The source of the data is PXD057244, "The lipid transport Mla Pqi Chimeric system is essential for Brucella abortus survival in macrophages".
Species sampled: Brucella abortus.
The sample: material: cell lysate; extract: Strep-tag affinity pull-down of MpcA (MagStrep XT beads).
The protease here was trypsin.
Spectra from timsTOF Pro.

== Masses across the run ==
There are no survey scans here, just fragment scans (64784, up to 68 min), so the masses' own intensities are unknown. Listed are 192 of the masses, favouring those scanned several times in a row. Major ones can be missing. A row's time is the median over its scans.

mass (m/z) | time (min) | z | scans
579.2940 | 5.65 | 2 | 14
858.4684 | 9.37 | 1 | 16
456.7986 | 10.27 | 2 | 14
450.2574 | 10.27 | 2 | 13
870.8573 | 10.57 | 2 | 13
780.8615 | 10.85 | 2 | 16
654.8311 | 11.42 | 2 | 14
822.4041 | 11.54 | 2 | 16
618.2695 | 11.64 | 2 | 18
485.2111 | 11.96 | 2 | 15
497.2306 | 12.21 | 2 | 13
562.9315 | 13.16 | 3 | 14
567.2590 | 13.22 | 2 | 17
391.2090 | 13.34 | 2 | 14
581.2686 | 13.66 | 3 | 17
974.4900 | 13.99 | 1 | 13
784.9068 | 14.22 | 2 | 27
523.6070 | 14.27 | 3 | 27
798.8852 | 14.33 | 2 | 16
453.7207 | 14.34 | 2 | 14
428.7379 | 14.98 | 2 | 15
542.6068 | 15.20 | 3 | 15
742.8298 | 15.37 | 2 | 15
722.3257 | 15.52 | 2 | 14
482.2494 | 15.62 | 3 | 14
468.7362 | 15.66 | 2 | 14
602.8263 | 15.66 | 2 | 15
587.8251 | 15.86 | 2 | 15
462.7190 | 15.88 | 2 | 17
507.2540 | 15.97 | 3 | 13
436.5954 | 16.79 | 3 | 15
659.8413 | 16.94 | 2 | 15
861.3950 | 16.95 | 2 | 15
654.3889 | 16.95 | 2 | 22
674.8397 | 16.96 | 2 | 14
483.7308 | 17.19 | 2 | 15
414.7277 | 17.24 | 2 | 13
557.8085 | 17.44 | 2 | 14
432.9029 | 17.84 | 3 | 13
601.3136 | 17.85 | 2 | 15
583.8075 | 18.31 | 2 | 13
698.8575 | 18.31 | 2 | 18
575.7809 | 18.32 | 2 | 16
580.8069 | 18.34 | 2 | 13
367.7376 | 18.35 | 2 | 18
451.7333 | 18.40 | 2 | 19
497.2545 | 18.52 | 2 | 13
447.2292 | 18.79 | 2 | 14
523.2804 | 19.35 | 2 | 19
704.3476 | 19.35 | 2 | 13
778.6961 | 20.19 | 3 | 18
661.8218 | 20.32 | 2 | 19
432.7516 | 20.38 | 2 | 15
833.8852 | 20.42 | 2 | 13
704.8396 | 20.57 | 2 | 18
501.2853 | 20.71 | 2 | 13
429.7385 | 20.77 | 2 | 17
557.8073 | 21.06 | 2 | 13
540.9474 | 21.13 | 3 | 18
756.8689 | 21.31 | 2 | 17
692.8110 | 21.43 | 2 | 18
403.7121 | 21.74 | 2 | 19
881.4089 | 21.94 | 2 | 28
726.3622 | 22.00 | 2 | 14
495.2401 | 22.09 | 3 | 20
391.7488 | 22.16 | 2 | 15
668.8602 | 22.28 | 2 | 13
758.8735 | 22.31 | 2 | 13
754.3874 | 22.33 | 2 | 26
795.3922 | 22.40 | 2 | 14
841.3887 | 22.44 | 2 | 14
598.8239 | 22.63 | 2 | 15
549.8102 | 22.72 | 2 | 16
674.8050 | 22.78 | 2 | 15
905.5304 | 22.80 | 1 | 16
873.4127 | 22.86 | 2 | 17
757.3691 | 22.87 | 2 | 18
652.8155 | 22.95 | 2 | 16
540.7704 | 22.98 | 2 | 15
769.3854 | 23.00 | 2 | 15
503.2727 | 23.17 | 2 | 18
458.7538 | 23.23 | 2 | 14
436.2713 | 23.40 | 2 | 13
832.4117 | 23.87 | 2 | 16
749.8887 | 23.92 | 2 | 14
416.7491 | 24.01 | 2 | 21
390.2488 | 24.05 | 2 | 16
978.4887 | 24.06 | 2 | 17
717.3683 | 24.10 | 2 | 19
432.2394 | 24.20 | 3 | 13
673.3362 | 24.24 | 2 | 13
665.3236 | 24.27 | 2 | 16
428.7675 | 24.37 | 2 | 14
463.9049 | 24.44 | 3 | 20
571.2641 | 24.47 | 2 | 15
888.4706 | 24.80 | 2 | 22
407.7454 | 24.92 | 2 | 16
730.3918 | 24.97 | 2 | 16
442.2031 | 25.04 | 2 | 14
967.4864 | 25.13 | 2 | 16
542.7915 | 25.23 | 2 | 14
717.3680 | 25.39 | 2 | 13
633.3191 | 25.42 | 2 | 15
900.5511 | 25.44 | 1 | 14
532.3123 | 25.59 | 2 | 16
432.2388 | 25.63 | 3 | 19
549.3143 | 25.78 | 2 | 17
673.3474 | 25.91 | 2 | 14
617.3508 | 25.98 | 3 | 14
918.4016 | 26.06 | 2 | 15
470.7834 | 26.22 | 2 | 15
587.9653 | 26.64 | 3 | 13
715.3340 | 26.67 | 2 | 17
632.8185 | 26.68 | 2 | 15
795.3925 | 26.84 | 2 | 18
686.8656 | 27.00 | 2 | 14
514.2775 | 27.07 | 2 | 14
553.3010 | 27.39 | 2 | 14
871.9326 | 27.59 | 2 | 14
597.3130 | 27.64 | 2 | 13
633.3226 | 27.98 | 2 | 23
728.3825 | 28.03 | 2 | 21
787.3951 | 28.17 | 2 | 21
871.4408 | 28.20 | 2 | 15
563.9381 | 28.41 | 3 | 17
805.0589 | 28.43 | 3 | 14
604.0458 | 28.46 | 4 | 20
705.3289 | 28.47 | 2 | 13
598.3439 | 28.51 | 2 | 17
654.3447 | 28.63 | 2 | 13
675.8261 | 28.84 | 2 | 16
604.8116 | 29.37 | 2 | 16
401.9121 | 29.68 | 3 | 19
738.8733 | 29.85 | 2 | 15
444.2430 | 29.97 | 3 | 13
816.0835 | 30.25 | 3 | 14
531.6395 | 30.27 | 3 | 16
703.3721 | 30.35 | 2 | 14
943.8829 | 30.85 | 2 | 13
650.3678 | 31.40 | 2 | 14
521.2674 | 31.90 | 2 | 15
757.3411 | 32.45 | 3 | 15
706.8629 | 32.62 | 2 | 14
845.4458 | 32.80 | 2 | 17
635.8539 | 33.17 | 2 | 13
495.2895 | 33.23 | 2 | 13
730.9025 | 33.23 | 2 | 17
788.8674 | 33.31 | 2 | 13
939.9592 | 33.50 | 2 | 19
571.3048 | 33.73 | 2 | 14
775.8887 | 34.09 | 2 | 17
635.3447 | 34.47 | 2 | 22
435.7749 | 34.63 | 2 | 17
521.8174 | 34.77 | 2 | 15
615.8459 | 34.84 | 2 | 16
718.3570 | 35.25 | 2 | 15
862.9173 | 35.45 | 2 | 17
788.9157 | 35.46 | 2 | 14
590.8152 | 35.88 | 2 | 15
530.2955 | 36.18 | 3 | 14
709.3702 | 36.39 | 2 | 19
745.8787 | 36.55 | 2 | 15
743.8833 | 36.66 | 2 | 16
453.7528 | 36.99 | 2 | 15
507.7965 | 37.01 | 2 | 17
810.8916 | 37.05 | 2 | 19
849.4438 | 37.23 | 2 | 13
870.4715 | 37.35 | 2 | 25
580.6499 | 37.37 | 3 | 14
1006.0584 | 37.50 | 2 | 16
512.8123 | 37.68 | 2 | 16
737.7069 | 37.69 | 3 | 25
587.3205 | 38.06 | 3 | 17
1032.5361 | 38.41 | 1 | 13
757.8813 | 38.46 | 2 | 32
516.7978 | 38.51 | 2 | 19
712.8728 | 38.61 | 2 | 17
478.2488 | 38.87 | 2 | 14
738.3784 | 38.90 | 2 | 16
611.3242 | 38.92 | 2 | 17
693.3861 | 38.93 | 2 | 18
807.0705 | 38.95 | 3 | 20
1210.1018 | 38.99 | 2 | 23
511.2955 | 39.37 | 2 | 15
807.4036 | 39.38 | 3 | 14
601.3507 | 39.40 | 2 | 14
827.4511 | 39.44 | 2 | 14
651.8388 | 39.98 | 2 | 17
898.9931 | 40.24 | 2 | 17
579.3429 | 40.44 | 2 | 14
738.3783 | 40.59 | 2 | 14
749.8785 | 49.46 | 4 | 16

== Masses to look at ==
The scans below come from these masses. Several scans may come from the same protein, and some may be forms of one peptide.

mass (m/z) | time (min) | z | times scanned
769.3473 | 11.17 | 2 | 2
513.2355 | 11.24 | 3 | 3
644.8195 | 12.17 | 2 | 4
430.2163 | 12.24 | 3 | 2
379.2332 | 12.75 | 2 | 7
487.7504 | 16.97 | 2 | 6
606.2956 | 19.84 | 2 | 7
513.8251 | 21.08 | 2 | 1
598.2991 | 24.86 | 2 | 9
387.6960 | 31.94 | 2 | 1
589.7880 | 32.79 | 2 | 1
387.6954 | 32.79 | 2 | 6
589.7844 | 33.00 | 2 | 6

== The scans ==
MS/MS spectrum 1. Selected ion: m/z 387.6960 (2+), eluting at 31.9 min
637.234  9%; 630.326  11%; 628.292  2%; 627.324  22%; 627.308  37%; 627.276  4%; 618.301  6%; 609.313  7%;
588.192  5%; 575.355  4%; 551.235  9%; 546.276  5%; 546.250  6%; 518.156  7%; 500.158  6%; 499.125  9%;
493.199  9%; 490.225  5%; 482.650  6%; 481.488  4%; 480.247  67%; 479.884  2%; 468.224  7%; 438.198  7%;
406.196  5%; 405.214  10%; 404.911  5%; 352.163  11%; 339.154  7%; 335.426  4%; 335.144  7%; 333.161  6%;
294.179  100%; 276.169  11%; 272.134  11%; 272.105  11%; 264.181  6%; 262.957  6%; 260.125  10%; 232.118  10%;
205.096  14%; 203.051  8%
Peptide: no reliable match

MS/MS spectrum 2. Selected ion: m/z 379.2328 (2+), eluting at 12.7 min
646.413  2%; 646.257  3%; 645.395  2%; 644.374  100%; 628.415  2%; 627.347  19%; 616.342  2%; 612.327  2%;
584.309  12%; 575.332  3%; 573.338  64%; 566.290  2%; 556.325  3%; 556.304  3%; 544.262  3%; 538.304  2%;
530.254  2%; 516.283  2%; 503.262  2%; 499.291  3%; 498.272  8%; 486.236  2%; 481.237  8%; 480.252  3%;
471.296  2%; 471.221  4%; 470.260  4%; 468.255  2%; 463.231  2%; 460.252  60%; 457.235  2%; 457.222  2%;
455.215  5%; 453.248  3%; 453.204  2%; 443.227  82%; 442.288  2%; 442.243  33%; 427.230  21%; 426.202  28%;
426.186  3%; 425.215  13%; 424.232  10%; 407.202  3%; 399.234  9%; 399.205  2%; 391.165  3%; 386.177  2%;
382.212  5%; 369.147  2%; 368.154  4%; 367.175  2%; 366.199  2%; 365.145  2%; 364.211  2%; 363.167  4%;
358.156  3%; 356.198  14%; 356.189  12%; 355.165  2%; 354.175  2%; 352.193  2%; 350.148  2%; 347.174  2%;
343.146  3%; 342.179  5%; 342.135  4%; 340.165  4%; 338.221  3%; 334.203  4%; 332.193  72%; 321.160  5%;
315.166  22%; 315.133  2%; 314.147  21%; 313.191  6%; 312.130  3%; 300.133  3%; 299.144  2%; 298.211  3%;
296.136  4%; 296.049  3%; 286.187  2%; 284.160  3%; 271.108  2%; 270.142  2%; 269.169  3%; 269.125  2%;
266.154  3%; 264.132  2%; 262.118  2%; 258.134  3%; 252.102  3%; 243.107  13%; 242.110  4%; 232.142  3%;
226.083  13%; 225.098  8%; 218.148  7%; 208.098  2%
Peptide: LAIQNAK
Conf.: secure, 99%
Protein: Probable transcriptional regulatory protein BruAb1_1702 (BruAb1_1702, Q57BG3)
Fragment assignments: 644.374 -> y6, 443.227 -> y4-NH3, 332.193 -> y3, 573.338 -> y5, 460.252 -> y4, 442.243 -> y4-H2O, 315.166 -> y3-NH3, 427.230 -> AIQN internal, 314.147 -> QNA internal, 627.347 -> y6-NH3, 243.107 -> QN internal, 218.148 -> y2, 556.304 -> y5-NH3, 298.211 -> b3

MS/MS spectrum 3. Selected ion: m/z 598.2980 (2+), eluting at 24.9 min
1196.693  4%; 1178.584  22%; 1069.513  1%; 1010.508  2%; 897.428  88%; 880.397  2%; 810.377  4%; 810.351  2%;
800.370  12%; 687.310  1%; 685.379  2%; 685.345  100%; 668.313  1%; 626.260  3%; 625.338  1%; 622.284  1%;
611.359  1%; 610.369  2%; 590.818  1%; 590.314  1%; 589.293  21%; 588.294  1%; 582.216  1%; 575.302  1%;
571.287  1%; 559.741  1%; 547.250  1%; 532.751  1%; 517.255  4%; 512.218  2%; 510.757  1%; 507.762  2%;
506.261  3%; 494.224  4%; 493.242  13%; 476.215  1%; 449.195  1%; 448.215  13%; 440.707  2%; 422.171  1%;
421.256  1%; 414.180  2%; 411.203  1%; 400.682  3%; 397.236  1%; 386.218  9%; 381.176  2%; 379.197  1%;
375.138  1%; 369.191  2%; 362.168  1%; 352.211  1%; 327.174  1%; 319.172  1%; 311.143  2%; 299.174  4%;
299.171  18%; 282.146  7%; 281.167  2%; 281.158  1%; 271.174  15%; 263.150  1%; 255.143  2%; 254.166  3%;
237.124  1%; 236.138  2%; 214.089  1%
Peptide: QGLPDPAMNPR
Conf.: secure, 99%
Protein: Probable transcriptional regulatory protein BruAb1_1702 (BruAb1_1702, Q57BG3)
Fragment assignments: 685.345 -> y6, 897.428 -> y8, 589.293 -> precursor-H2O++, 299.171 -> b3, 271.174 -> a3, 493.242 -> b5-H2O, 800.370 -> y7, 386.218 -> y3, 282.146 -> b3-NH3, 517.255 -> y4, 494.224 -> b5-NH3, 810.377 -> b8, 626.260 -> PDPAMN internal, 1010.508 -> y9, 880.397 -> y8-NH3, 381.176 -> PDPA internal, 414.180 -> PAMN internal, 512.218 -> PDPAM internal, 369.191 -> y3-NH3, 255.143 -> y2-NH3, 440.707 -> y8-NH3++, 281.158 -> b3-H2O, 588.294 -> y5, 668.313 -> y6-NH3, 379.197 -> b4-NH3

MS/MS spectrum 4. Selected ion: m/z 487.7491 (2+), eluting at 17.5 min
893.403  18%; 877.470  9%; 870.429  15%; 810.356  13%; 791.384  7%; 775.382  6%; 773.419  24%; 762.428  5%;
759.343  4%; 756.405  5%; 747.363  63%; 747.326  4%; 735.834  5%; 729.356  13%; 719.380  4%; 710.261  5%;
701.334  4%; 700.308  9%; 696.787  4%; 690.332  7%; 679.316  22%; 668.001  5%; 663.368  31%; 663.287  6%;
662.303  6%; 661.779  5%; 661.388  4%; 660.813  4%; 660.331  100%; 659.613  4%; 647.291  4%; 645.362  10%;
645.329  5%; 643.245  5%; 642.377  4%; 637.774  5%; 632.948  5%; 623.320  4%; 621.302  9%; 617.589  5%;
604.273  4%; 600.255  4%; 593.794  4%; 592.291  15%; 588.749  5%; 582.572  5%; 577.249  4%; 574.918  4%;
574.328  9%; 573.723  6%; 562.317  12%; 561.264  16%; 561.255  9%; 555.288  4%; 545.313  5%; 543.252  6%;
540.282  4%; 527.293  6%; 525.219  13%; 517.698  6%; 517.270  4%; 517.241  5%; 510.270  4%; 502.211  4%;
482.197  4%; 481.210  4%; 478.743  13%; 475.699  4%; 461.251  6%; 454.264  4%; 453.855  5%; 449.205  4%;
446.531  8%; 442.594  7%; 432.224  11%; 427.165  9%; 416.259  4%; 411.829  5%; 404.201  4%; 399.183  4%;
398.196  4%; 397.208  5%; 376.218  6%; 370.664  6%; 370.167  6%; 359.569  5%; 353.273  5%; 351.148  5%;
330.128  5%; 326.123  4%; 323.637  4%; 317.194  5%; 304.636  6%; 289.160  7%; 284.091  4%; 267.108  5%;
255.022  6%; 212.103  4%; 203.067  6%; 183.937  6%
Peptide: NLSVEDAAR
Conf.: probable, 90%
Protein: Catalase (CAT, P00432, Bos taurus), a common contaminant
Fragment assignments: 660.331 -> y6, 747.363 -> y7, 561.264 -> y5, 729.356 -> y7-H2O, 478.743 -> precursor-H2O++, 432.224 -> y4, 543.252 -> y5-H2O, 317.194 -> y3, 397.208 -> b4-NH3

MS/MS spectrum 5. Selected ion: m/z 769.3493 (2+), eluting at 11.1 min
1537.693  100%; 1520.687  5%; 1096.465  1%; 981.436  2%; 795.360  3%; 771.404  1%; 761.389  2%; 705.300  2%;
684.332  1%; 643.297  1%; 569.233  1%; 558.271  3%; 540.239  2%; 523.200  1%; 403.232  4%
Peptide: KAAGNDGENYDEVR
Conf.: probable, 90%
Protein: Probable transcriptional regulatory protein BruAb1_1702 (BruAb1_1702, Q57BG3)
Fragment assignments: 1537.693 -> precursor, 403.232 -> y3, 795.360 -> y6, 981.436 -> y8, 705.300 -> y13++, 540.239 -> b6-NH3, 1096.465 -> y9

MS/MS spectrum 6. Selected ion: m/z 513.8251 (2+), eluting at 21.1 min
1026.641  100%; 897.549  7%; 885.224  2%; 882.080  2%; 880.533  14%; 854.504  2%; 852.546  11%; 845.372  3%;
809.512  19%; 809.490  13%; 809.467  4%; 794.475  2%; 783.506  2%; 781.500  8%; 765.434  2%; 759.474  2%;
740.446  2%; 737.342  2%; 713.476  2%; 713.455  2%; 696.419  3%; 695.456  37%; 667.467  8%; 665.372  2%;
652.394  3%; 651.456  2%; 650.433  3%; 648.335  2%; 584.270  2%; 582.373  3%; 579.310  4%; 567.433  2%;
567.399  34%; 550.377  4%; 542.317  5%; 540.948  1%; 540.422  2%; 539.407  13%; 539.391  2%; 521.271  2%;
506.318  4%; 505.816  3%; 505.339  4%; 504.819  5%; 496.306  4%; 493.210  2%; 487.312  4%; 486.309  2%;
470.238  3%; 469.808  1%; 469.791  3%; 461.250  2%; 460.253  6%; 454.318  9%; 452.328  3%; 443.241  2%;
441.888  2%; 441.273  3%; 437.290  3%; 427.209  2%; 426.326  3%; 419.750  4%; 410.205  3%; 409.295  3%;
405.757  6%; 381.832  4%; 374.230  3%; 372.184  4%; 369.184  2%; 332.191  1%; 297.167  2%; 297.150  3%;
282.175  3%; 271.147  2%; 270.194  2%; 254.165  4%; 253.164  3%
Against scan 2, this peptide measures about 269.18 Da heavier. The peaks in common include that scan's y3 and y4. Shifted by that mass: that scan's b3 to 567.399 (b5 here).
Peptide: LRLAIQNAK
Conf.: secure, 99%
Protein: Probable transcriptional regulatory protein BruAb1_1702 (BruAb1_1702, Q57BG3)
Fragment assignments: 1026.641 -> precursor, 695.456 -> b6, 567.399 -> b5, 880.533 -> b8, 539.407 -> a5, 809.490 -> b7, 852.546 -> a8, 454.318 -> b4, 781.500 -> a7, 460.253 -> y4, 504.819 -> precursor-H2O++, 550.377 -> b5-NH3, 253.164 -> b2-NH3, 437.290 -> b4-NH3, 270.194 -> b2, 332.191 -> y3

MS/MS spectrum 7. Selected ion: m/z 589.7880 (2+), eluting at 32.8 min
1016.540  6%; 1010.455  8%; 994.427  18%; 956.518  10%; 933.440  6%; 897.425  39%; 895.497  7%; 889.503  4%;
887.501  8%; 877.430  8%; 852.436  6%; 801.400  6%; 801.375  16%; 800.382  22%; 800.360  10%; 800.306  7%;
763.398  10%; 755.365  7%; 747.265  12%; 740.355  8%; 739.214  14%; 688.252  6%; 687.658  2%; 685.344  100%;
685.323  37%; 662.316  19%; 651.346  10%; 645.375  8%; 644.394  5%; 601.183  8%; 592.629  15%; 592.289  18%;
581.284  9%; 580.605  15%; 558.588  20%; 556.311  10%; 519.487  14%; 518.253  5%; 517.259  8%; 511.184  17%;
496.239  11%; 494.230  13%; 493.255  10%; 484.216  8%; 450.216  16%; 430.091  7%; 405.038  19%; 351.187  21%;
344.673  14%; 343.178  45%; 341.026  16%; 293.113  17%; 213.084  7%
Relative to scan 3, the neutral mass is about 17.02 Da lighter. The peaks in common include that scan's y4, y6, y7 and y8.
Peptide: (pyro)-QGLPDPAMNPR
Conf.: probable, 90%
Protein: Probable transcriptional regulatory protein BruAb1_1702 (BruAb1_1702, Q57BG3)
Fragment assignments: 685.344 -> y6, 343.178 -> y6++, 897.425 -> y8, 800.382 -> y7, 662.316 -> b7, 494.230 -> b5, 581.284 -> precursor-NH3++, 517.259 -> y4

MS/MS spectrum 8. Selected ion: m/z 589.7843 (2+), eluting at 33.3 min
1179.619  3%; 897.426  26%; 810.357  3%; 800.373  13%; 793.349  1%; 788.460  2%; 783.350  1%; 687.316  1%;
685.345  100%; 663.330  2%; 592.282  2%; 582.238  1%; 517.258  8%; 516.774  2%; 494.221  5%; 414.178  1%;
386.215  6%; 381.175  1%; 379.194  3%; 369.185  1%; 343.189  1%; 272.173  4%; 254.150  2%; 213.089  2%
Same precursor as scan 7. The peaks in common include scan 7's b5, y4, y6, y7 and y8.
Peptide: (pyro)-QGLPDPAMNPR
Conf.: secure, 99%
Protein: Probable transcriptional regulatory protein BruAb1_1702 (BruAb1_1702, Q57BG3)
Fragment assignments: 685.345 -> y6, 897.426 -> y8, 800.373 -> y7, 517.258 -> y4, 386.215 -> y3, 494.221 -> b5, 272.173 -> y2, 379.194 -> b4, 213.089 -> PD internal, 254.150 -> a3, 381.175 -> PDPA internal, 783.350 -> y7-NH3, 793.349 -> b8, 414.178 -> PAMN internal, 369.185 -> y3-NH3

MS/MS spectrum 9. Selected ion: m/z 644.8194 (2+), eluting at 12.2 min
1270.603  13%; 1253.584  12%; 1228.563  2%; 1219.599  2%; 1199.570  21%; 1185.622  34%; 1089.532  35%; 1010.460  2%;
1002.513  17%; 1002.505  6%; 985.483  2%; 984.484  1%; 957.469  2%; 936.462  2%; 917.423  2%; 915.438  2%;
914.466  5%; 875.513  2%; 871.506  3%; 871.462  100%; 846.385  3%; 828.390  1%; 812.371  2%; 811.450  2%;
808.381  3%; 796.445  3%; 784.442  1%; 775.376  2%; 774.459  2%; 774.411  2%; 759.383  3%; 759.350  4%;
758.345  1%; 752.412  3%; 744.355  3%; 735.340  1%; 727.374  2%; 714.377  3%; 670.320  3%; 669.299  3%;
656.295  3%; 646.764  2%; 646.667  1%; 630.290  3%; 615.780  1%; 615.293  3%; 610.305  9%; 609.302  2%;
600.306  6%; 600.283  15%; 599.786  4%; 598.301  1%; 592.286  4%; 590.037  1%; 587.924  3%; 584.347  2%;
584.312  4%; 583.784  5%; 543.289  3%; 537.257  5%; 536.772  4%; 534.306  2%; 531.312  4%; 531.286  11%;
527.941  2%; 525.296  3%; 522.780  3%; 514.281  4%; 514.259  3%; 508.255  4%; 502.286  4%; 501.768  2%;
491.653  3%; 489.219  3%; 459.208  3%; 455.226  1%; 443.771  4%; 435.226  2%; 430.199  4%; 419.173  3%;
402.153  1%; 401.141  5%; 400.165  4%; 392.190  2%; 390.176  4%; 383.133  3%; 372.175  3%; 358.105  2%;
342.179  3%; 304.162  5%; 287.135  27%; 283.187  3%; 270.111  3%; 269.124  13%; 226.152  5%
Peptide: AQSMPKDNIER
Conf.: secure, 99%
Protein: Probable transcriptional regulatory protein BruAb1_1702 (BruAb1_1702, Q57BG3)
Fragment assignments: 871.462 -> y7, 1089.532 -> y9, 287.135 -> b3, 1199.570 -> y10-H2O, 269.124 -> b3-H2O, 531.286 -> y4, 1002.505 -> y8, 304.162 -> y2, 400.165 -> b4-H2O, 270.111 -> b3-NH3, 514.259 -> y4-NH3, 774.411 -> y6, 609.302 -> y10++, 985.483 -> b9, 984.484 -> y8-H2O, 455.226 -> PKDN internal, 758.345 -> b7

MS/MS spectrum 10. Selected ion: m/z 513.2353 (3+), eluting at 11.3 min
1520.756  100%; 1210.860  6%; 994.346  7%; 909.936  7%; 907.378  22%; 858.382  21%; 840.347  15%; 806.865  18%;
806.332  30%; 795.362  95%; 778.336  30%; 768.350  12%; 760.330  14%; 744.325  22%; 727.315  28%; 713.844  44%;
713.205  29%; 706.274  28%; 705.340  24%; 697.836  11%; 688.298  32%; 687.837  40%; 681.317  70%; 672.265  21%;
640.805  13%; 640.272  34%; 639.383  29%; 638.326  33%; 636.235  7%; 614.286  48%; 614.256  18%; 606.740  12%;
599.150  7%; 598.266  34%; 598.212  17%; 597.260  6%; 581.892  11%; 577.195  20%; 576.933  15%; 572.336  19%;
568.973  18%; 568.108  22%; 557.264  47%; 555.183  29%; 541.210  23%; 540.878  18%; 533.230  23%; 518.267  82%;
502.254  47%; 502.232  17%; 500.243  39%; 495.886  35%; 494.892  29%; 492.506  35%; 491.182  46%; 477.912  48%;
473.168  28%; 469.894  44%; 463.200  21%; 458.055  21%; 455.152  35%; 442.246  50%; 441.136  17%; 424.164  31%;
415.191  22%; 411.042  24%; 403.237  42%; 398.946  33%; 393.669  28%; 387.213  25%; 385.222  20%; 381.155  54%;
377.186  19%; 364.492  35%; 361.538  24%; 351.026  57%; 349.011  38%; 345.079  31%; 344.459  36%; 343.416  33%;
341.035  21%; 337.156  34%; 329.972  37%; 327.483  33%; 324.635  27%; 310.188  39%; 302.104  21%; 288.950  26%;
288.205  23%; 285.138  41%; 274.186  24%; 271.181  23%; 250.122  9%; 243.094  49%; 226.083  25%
Peptide: KAAGNDGENYDEVR
Conf.: secure, 99%
Protein: Probable transcriptional regulatory protein BruAb1_1702 (BruAb1_1702, Q57BG3)
Fragment assignments: 795.362 -> y6, 518.267 -> y4, 681.317 -> y5, 442.246 -> b5, 614.286 -> b7, 557.264 -> b6, 403.237 -> y3, 500.243 -> y4-H2O, 310.188 -> b4-H2O, 778.336 -> y6-NH3, 274.186 -> y2, 271.181 -> b3, 907.378 -> y7-NH3, 385.222 -> y3-H2O, 840.347 -> b9-NH3, 597.260 -> b7-NH3

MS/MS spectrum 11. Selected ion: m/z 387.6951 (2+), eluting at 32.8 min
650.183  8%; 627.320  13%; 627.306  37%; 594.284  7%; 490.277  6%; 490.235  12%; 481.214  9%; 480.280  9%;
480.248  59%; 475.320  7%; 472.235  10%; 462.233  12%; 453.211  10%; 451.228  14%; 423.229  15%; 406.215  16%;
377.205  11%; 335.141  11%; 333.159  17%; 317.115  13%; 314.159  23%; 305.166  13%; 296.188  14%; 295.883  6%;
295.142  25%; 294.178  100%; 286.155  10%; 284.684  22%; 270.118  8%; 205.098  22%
Peptide: no reliable match

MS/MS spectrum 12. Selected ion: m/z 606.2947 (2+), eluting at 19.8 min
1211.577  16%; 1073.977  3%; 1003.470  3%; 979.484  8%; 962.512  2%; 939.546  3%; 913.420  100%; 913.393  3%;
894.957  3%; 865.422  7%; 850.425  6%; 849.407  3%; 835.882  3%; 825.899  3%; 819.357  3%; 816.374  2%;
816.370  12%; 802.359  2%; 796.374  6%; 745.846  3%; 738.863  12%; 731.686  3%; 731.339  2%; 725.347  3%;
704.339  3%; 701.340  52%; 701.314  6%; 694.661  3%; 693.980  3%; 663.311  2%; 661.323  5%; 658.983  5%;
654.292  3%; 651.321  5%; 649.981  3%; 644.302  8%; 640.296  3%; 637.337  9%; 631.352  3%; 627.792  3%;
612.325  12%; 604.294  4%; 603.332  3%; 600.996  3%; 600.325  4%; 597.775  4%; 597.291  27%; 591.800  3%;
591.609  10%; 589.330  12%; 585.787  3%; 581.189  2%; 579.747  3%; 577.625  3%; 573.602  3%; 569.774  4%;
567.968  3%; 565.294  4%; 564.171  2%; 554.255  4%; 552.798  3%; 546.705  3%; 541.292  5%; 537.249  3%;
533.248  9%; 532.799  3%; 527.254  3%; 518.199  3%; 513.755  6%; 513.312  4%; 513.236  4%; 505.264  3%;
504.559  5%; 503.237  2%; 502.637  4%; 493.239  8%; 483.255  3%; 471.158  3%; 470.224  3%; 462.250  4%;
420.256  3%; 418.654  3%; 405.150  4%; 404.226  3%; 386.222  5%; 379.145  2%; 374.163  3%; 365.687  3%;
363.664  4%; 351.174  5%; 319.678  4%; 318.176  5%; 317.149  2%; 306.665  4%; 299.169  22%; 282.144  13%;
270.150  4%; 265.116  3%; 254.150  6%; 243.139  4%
Compared with scan 3, the neutral mass is about 15.99 Da heavier. The peaks in common include scan 3's b3 and y3. Moved by the same mass: scan 3's y4 to 533.248, y5 to 604.294, y6 to 701.340, y7 to 816.370, y8 to 913.420.
Peptide: QGLPDPAM(ox)NPR
Conf.: secure, 99%
Protein: Probable transcriptional regulatory protein BruAb1_1702 (BruAb1_1702, Q57BG3)
Fragment assignments: 913.420 -> y8, 701.340 -> y6, 597.291 -> precursor-H2O++, 299.169 -> b3, 1211.577 -> precursor, 282.144 -> b3-NH3, 816.370 -> y7, 637.337 -> y6-CH4SO, 533.248 -> y4, 493.239 -> b5-H2O, 513.755 -> y9++, 351.174 -> y6++, 661.323 -> b7-H2O, 386.222 -> y3, 597.775 -> precursor-NH3++, 604.294 -> y5

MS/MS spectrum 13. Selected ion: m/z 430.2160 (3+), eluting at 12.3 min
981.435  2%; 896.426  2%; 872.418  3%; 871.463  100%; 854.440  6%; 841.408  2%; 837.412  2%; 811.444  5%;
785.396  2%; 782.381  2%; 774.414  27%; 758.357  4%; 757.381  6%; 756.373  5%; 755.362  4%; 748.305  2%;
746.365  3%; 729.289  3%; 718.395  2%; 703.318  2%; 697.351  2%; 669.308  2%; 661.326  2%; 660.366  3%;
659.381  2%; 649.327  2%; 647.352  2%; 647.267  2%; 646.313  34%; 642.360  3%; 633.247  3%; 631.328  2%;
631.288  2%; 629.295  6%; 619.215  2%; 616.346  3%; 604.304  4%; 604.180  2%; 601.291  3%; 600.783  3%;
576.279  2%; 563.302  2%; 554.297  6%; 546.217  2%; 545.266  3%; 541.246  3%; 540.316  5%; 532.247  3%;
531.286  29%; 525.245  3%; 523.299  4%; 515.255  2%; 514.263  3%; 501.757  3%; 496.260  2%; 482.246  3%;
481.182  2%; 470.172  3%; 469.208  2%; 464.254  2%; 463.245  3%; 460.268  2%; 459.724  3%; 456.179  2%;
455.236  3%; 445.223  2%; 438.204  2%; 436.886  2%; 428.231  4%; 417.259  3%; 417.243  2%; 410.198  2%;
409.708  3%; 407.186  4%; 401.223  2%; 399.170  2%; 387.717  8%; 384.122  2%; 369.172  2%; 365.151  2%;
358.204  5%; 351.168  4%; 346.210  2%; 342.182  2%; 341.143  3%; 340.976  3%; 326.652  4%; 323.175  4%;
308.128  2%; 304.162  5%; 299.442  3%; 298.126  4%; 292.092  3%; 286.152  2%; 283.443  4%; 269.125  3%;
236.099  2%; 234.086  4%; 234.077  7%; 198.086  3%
The same neutral mass as scan 9, at another charge and at about the same time. Recurring here: scan 9's b7, y2, y4, y6 and y7.
Peptide: AQSMPKDNIER
Conf.: secure, 99%
Protein: Probable transcriptional regulatory protein BruAb1_1702 (BruAb1_1702, Q57BG3)
Fragment assignments: 871.463 -> y7, 646.313 -> y5, 531.286 -> y4, 774.414 -> y6, 757.381 -> y6-NH3, 854.440 -> y7-NH3, 629.295 -> y5-NH3, 304.162 -> y2, 758.357 -> b7, 545.266 -> y9++, 501.757 -> y8++, 514.263 -> y4-NH3, 600.783 -> y10-NH3++, 269.125 -> b3-H2O, 286.152 -> y2-H2O, 417.243 -> y3, 697.351 -> PKDNIE internal

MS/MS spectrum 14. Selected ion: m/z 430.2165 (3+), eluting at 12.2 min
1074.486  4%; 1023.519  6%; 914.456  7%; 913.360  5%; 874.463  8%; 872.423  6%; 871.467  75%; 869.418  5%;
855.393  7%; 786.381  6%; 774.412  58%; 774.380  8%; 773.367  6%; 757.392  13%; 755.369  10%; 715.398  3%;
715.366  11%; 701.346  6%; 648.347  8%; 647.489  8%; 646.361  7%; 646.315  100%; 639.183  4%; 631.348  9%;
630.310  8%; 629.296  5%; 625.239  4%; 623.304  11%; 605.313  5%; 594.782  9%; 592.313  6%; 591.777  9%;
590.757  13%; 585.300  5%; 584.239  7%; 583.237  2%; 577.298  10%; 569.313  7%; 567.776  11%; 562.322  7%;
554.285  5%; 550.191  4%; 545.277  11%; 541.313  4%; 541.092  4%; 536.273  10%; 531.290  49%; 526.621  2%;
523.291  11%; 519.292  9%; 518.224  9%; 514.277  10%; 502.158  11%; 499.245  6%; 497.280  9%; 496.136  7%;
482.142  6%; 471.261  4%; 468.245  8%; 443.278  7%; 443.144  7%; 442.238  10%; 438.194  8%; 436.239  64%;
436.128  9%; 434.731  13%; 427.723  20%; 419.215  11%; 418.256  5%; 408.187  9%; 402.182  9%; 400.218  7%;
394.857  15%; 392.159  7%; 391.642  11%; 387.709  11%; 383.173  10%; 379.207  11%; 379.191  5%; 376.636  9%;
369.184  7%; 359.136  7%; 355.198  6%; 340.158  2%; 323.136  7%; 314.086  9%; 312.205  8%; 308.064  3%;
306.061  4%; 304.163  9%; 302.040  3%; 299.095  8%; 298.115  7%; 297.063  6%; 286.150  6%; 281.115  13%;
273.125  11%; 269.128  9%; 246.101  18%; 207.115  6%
Same precursor as scan 13 and at about the same time. The peaks in common include that scan's y2, y4, y5, y6, y7 and y9++.
Peptide: AQSMPKDNIER
Conf.: secure, 99%
Protein: Probable transcriptional regulatory protein BruAb1_1702 (BruAb1_1702, Q57BG3)
Fragment assignments: 646.315 -> y5, 871.467 -> y7, 436.239 -> y7++, 774.412 -> y6, 531.290 -> y4, 427.723 -> y7-NH3++, 757.392 -> y6-NH3, 545.277 -> y9++, 387.709 -> y6++, 536.273 -> y9-H2O++, 304.163 -> y2, 269.128 -> b3-H2O, 400.218 -> y3-NH3, 286.150 -> y2-H2O, 379.191 -> y6-NH3++, 629.296 -> y5-NH3, 471.261 -> KDNI internal

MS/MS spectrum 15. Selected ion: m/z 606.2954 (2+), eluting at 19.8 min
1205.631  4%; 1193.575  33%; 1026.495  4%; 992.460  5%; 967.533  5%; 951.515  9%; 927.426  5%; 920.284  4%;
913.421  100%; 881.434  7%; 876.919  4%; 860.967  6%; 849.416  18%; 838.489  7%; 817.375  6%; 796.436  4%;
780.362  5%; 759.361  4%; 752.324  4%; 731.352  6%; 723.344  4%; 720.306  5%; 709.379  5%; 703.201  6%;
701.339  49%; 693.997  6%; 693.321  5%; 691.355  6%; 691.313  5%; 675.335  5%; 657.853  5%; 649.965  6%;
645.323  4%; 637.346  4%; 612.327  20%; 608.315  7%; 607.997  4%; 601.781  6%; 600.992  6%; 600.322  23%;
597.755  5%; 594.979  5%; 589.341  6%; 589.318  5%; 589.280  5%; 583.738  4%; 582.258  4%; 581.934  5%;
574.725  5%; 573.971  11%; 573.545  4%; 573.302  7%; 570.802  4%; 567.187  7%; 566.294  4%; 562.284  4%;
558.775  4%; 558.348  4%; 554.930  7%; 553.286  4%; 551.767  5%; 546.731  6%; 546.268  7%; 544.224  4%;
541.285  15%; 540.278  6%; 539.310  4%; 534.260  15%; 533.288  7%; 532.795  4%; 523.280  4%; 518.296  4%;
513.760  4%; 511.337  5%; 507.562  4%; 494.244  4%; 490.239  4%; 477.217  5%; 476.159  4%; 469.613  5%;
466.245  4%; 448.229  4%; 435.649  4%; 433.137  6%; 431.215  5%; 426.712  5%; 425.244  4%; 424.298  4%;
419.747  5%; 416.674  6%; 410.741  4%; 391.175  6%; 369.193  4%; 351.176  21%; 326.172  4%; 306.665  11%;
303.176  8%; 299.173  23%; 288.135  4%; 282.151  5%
Same precursor as scan 12 and at about the same time. Shared peaks include scan 12's b3, y6, y6++, y8 and y9++.
Peptide: QGLPDPAM(ox)NPR
Conf.: probable, 90%
Protein: Probable transcriptional regulatory protein BruAb1_1702 (BruAb1_1702, Q57BG3)
Fragment assignments: 913.421 -> y8, 701.339 -> y6, 299.173 -> b3, 351.176 -> y6++, 608.315 -> b6, 513.760 -> y9++, 1026.495 -> y9, 369.193 -> y3-NH3, 637.346 -> y6-CH4SO, 326.172 -> LPD internal
Looks chimeric with: VKLENEHEIIAHTAGR/3 at m/z 606.33, with 541.285 -> y5, 612.327 -> y6, 838.489 -> y8, 967.533 -> y9

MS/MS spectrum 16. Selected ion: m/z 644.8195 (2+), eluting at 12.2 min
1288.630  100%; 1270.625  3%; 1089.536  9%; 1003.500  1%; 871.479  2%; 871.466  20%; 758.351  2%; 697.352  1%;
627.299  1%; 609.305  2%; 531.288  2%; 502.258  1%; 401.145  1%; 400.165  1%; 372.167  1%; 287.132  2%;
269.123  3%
The same precursor as scan 9 and at about the same time. Recurring here: that scan's b3, b7, y4, y7, y9 and y10++.
Peptide: AQSMPKDNIER
Conf.: secure, 99%
Protein: Probable transcriptional regulatory protein BruAb1_1702 (BruAb1_1702, Q57BG3)
Fragment assignments: 1288.630 -> precursor, 871.466 -> y7, 1089.536 -> y9, 269.123 -> b3-H2O, 287.132 -> b3, 609.305 -> y10++, 531.288 -> y4, 758.351 -> b7, 401.145 -> b4-NH3, 400.165 -> b4-H2O, 697.352 -> PKDNIE internal

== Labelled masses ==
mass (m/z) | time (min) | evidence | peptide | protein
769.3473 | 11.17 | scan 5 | KAAGNDGENYDEVR | BruAb1_1702
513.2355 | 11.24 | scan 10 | KAAGNDGENYDEVR | BruAb1_1702
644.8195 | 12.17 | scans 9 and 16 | AQSMPKDNIER | BruAb1_1702
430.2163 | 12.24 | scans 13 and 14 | AQSMPKDNIER | BruAb1_1702
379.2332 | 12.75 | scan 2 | LAIQNAK | BruAb1_1702
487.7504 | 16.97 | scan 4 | NLSVEDAAR | CAT of Bos taurus, a contaminant
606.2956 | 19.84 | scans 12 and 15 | QGLPDPAM(ox)NPR | BruAb1_1702
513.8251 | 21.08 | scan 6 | LRLAIQNAK | BruAb1_1702
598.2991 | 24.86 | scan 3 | QGLPDPAMNPR | BruAb1_1702
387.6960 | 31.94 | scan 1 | unknown | -
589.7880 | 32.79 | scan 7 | (pyro)-QGLPDPAMNPR | BruAb1_1702
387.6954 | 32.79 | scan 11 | unknown | -
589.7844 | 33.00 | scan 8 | (pyro)-QGLPDPAMNPR | BruAb1_1702

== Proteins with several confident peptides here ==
- Scans 2, 3, 5, 6, 7, 8, 9, 10, 12, 13, 14, 15 and 16: 5 peptides of Probable transcriptional regulatory protein BruAb1_1702 (BruAb1_1702, Q57BG3). These scans cover residues 38-68 and 72-85 of its 248 residues.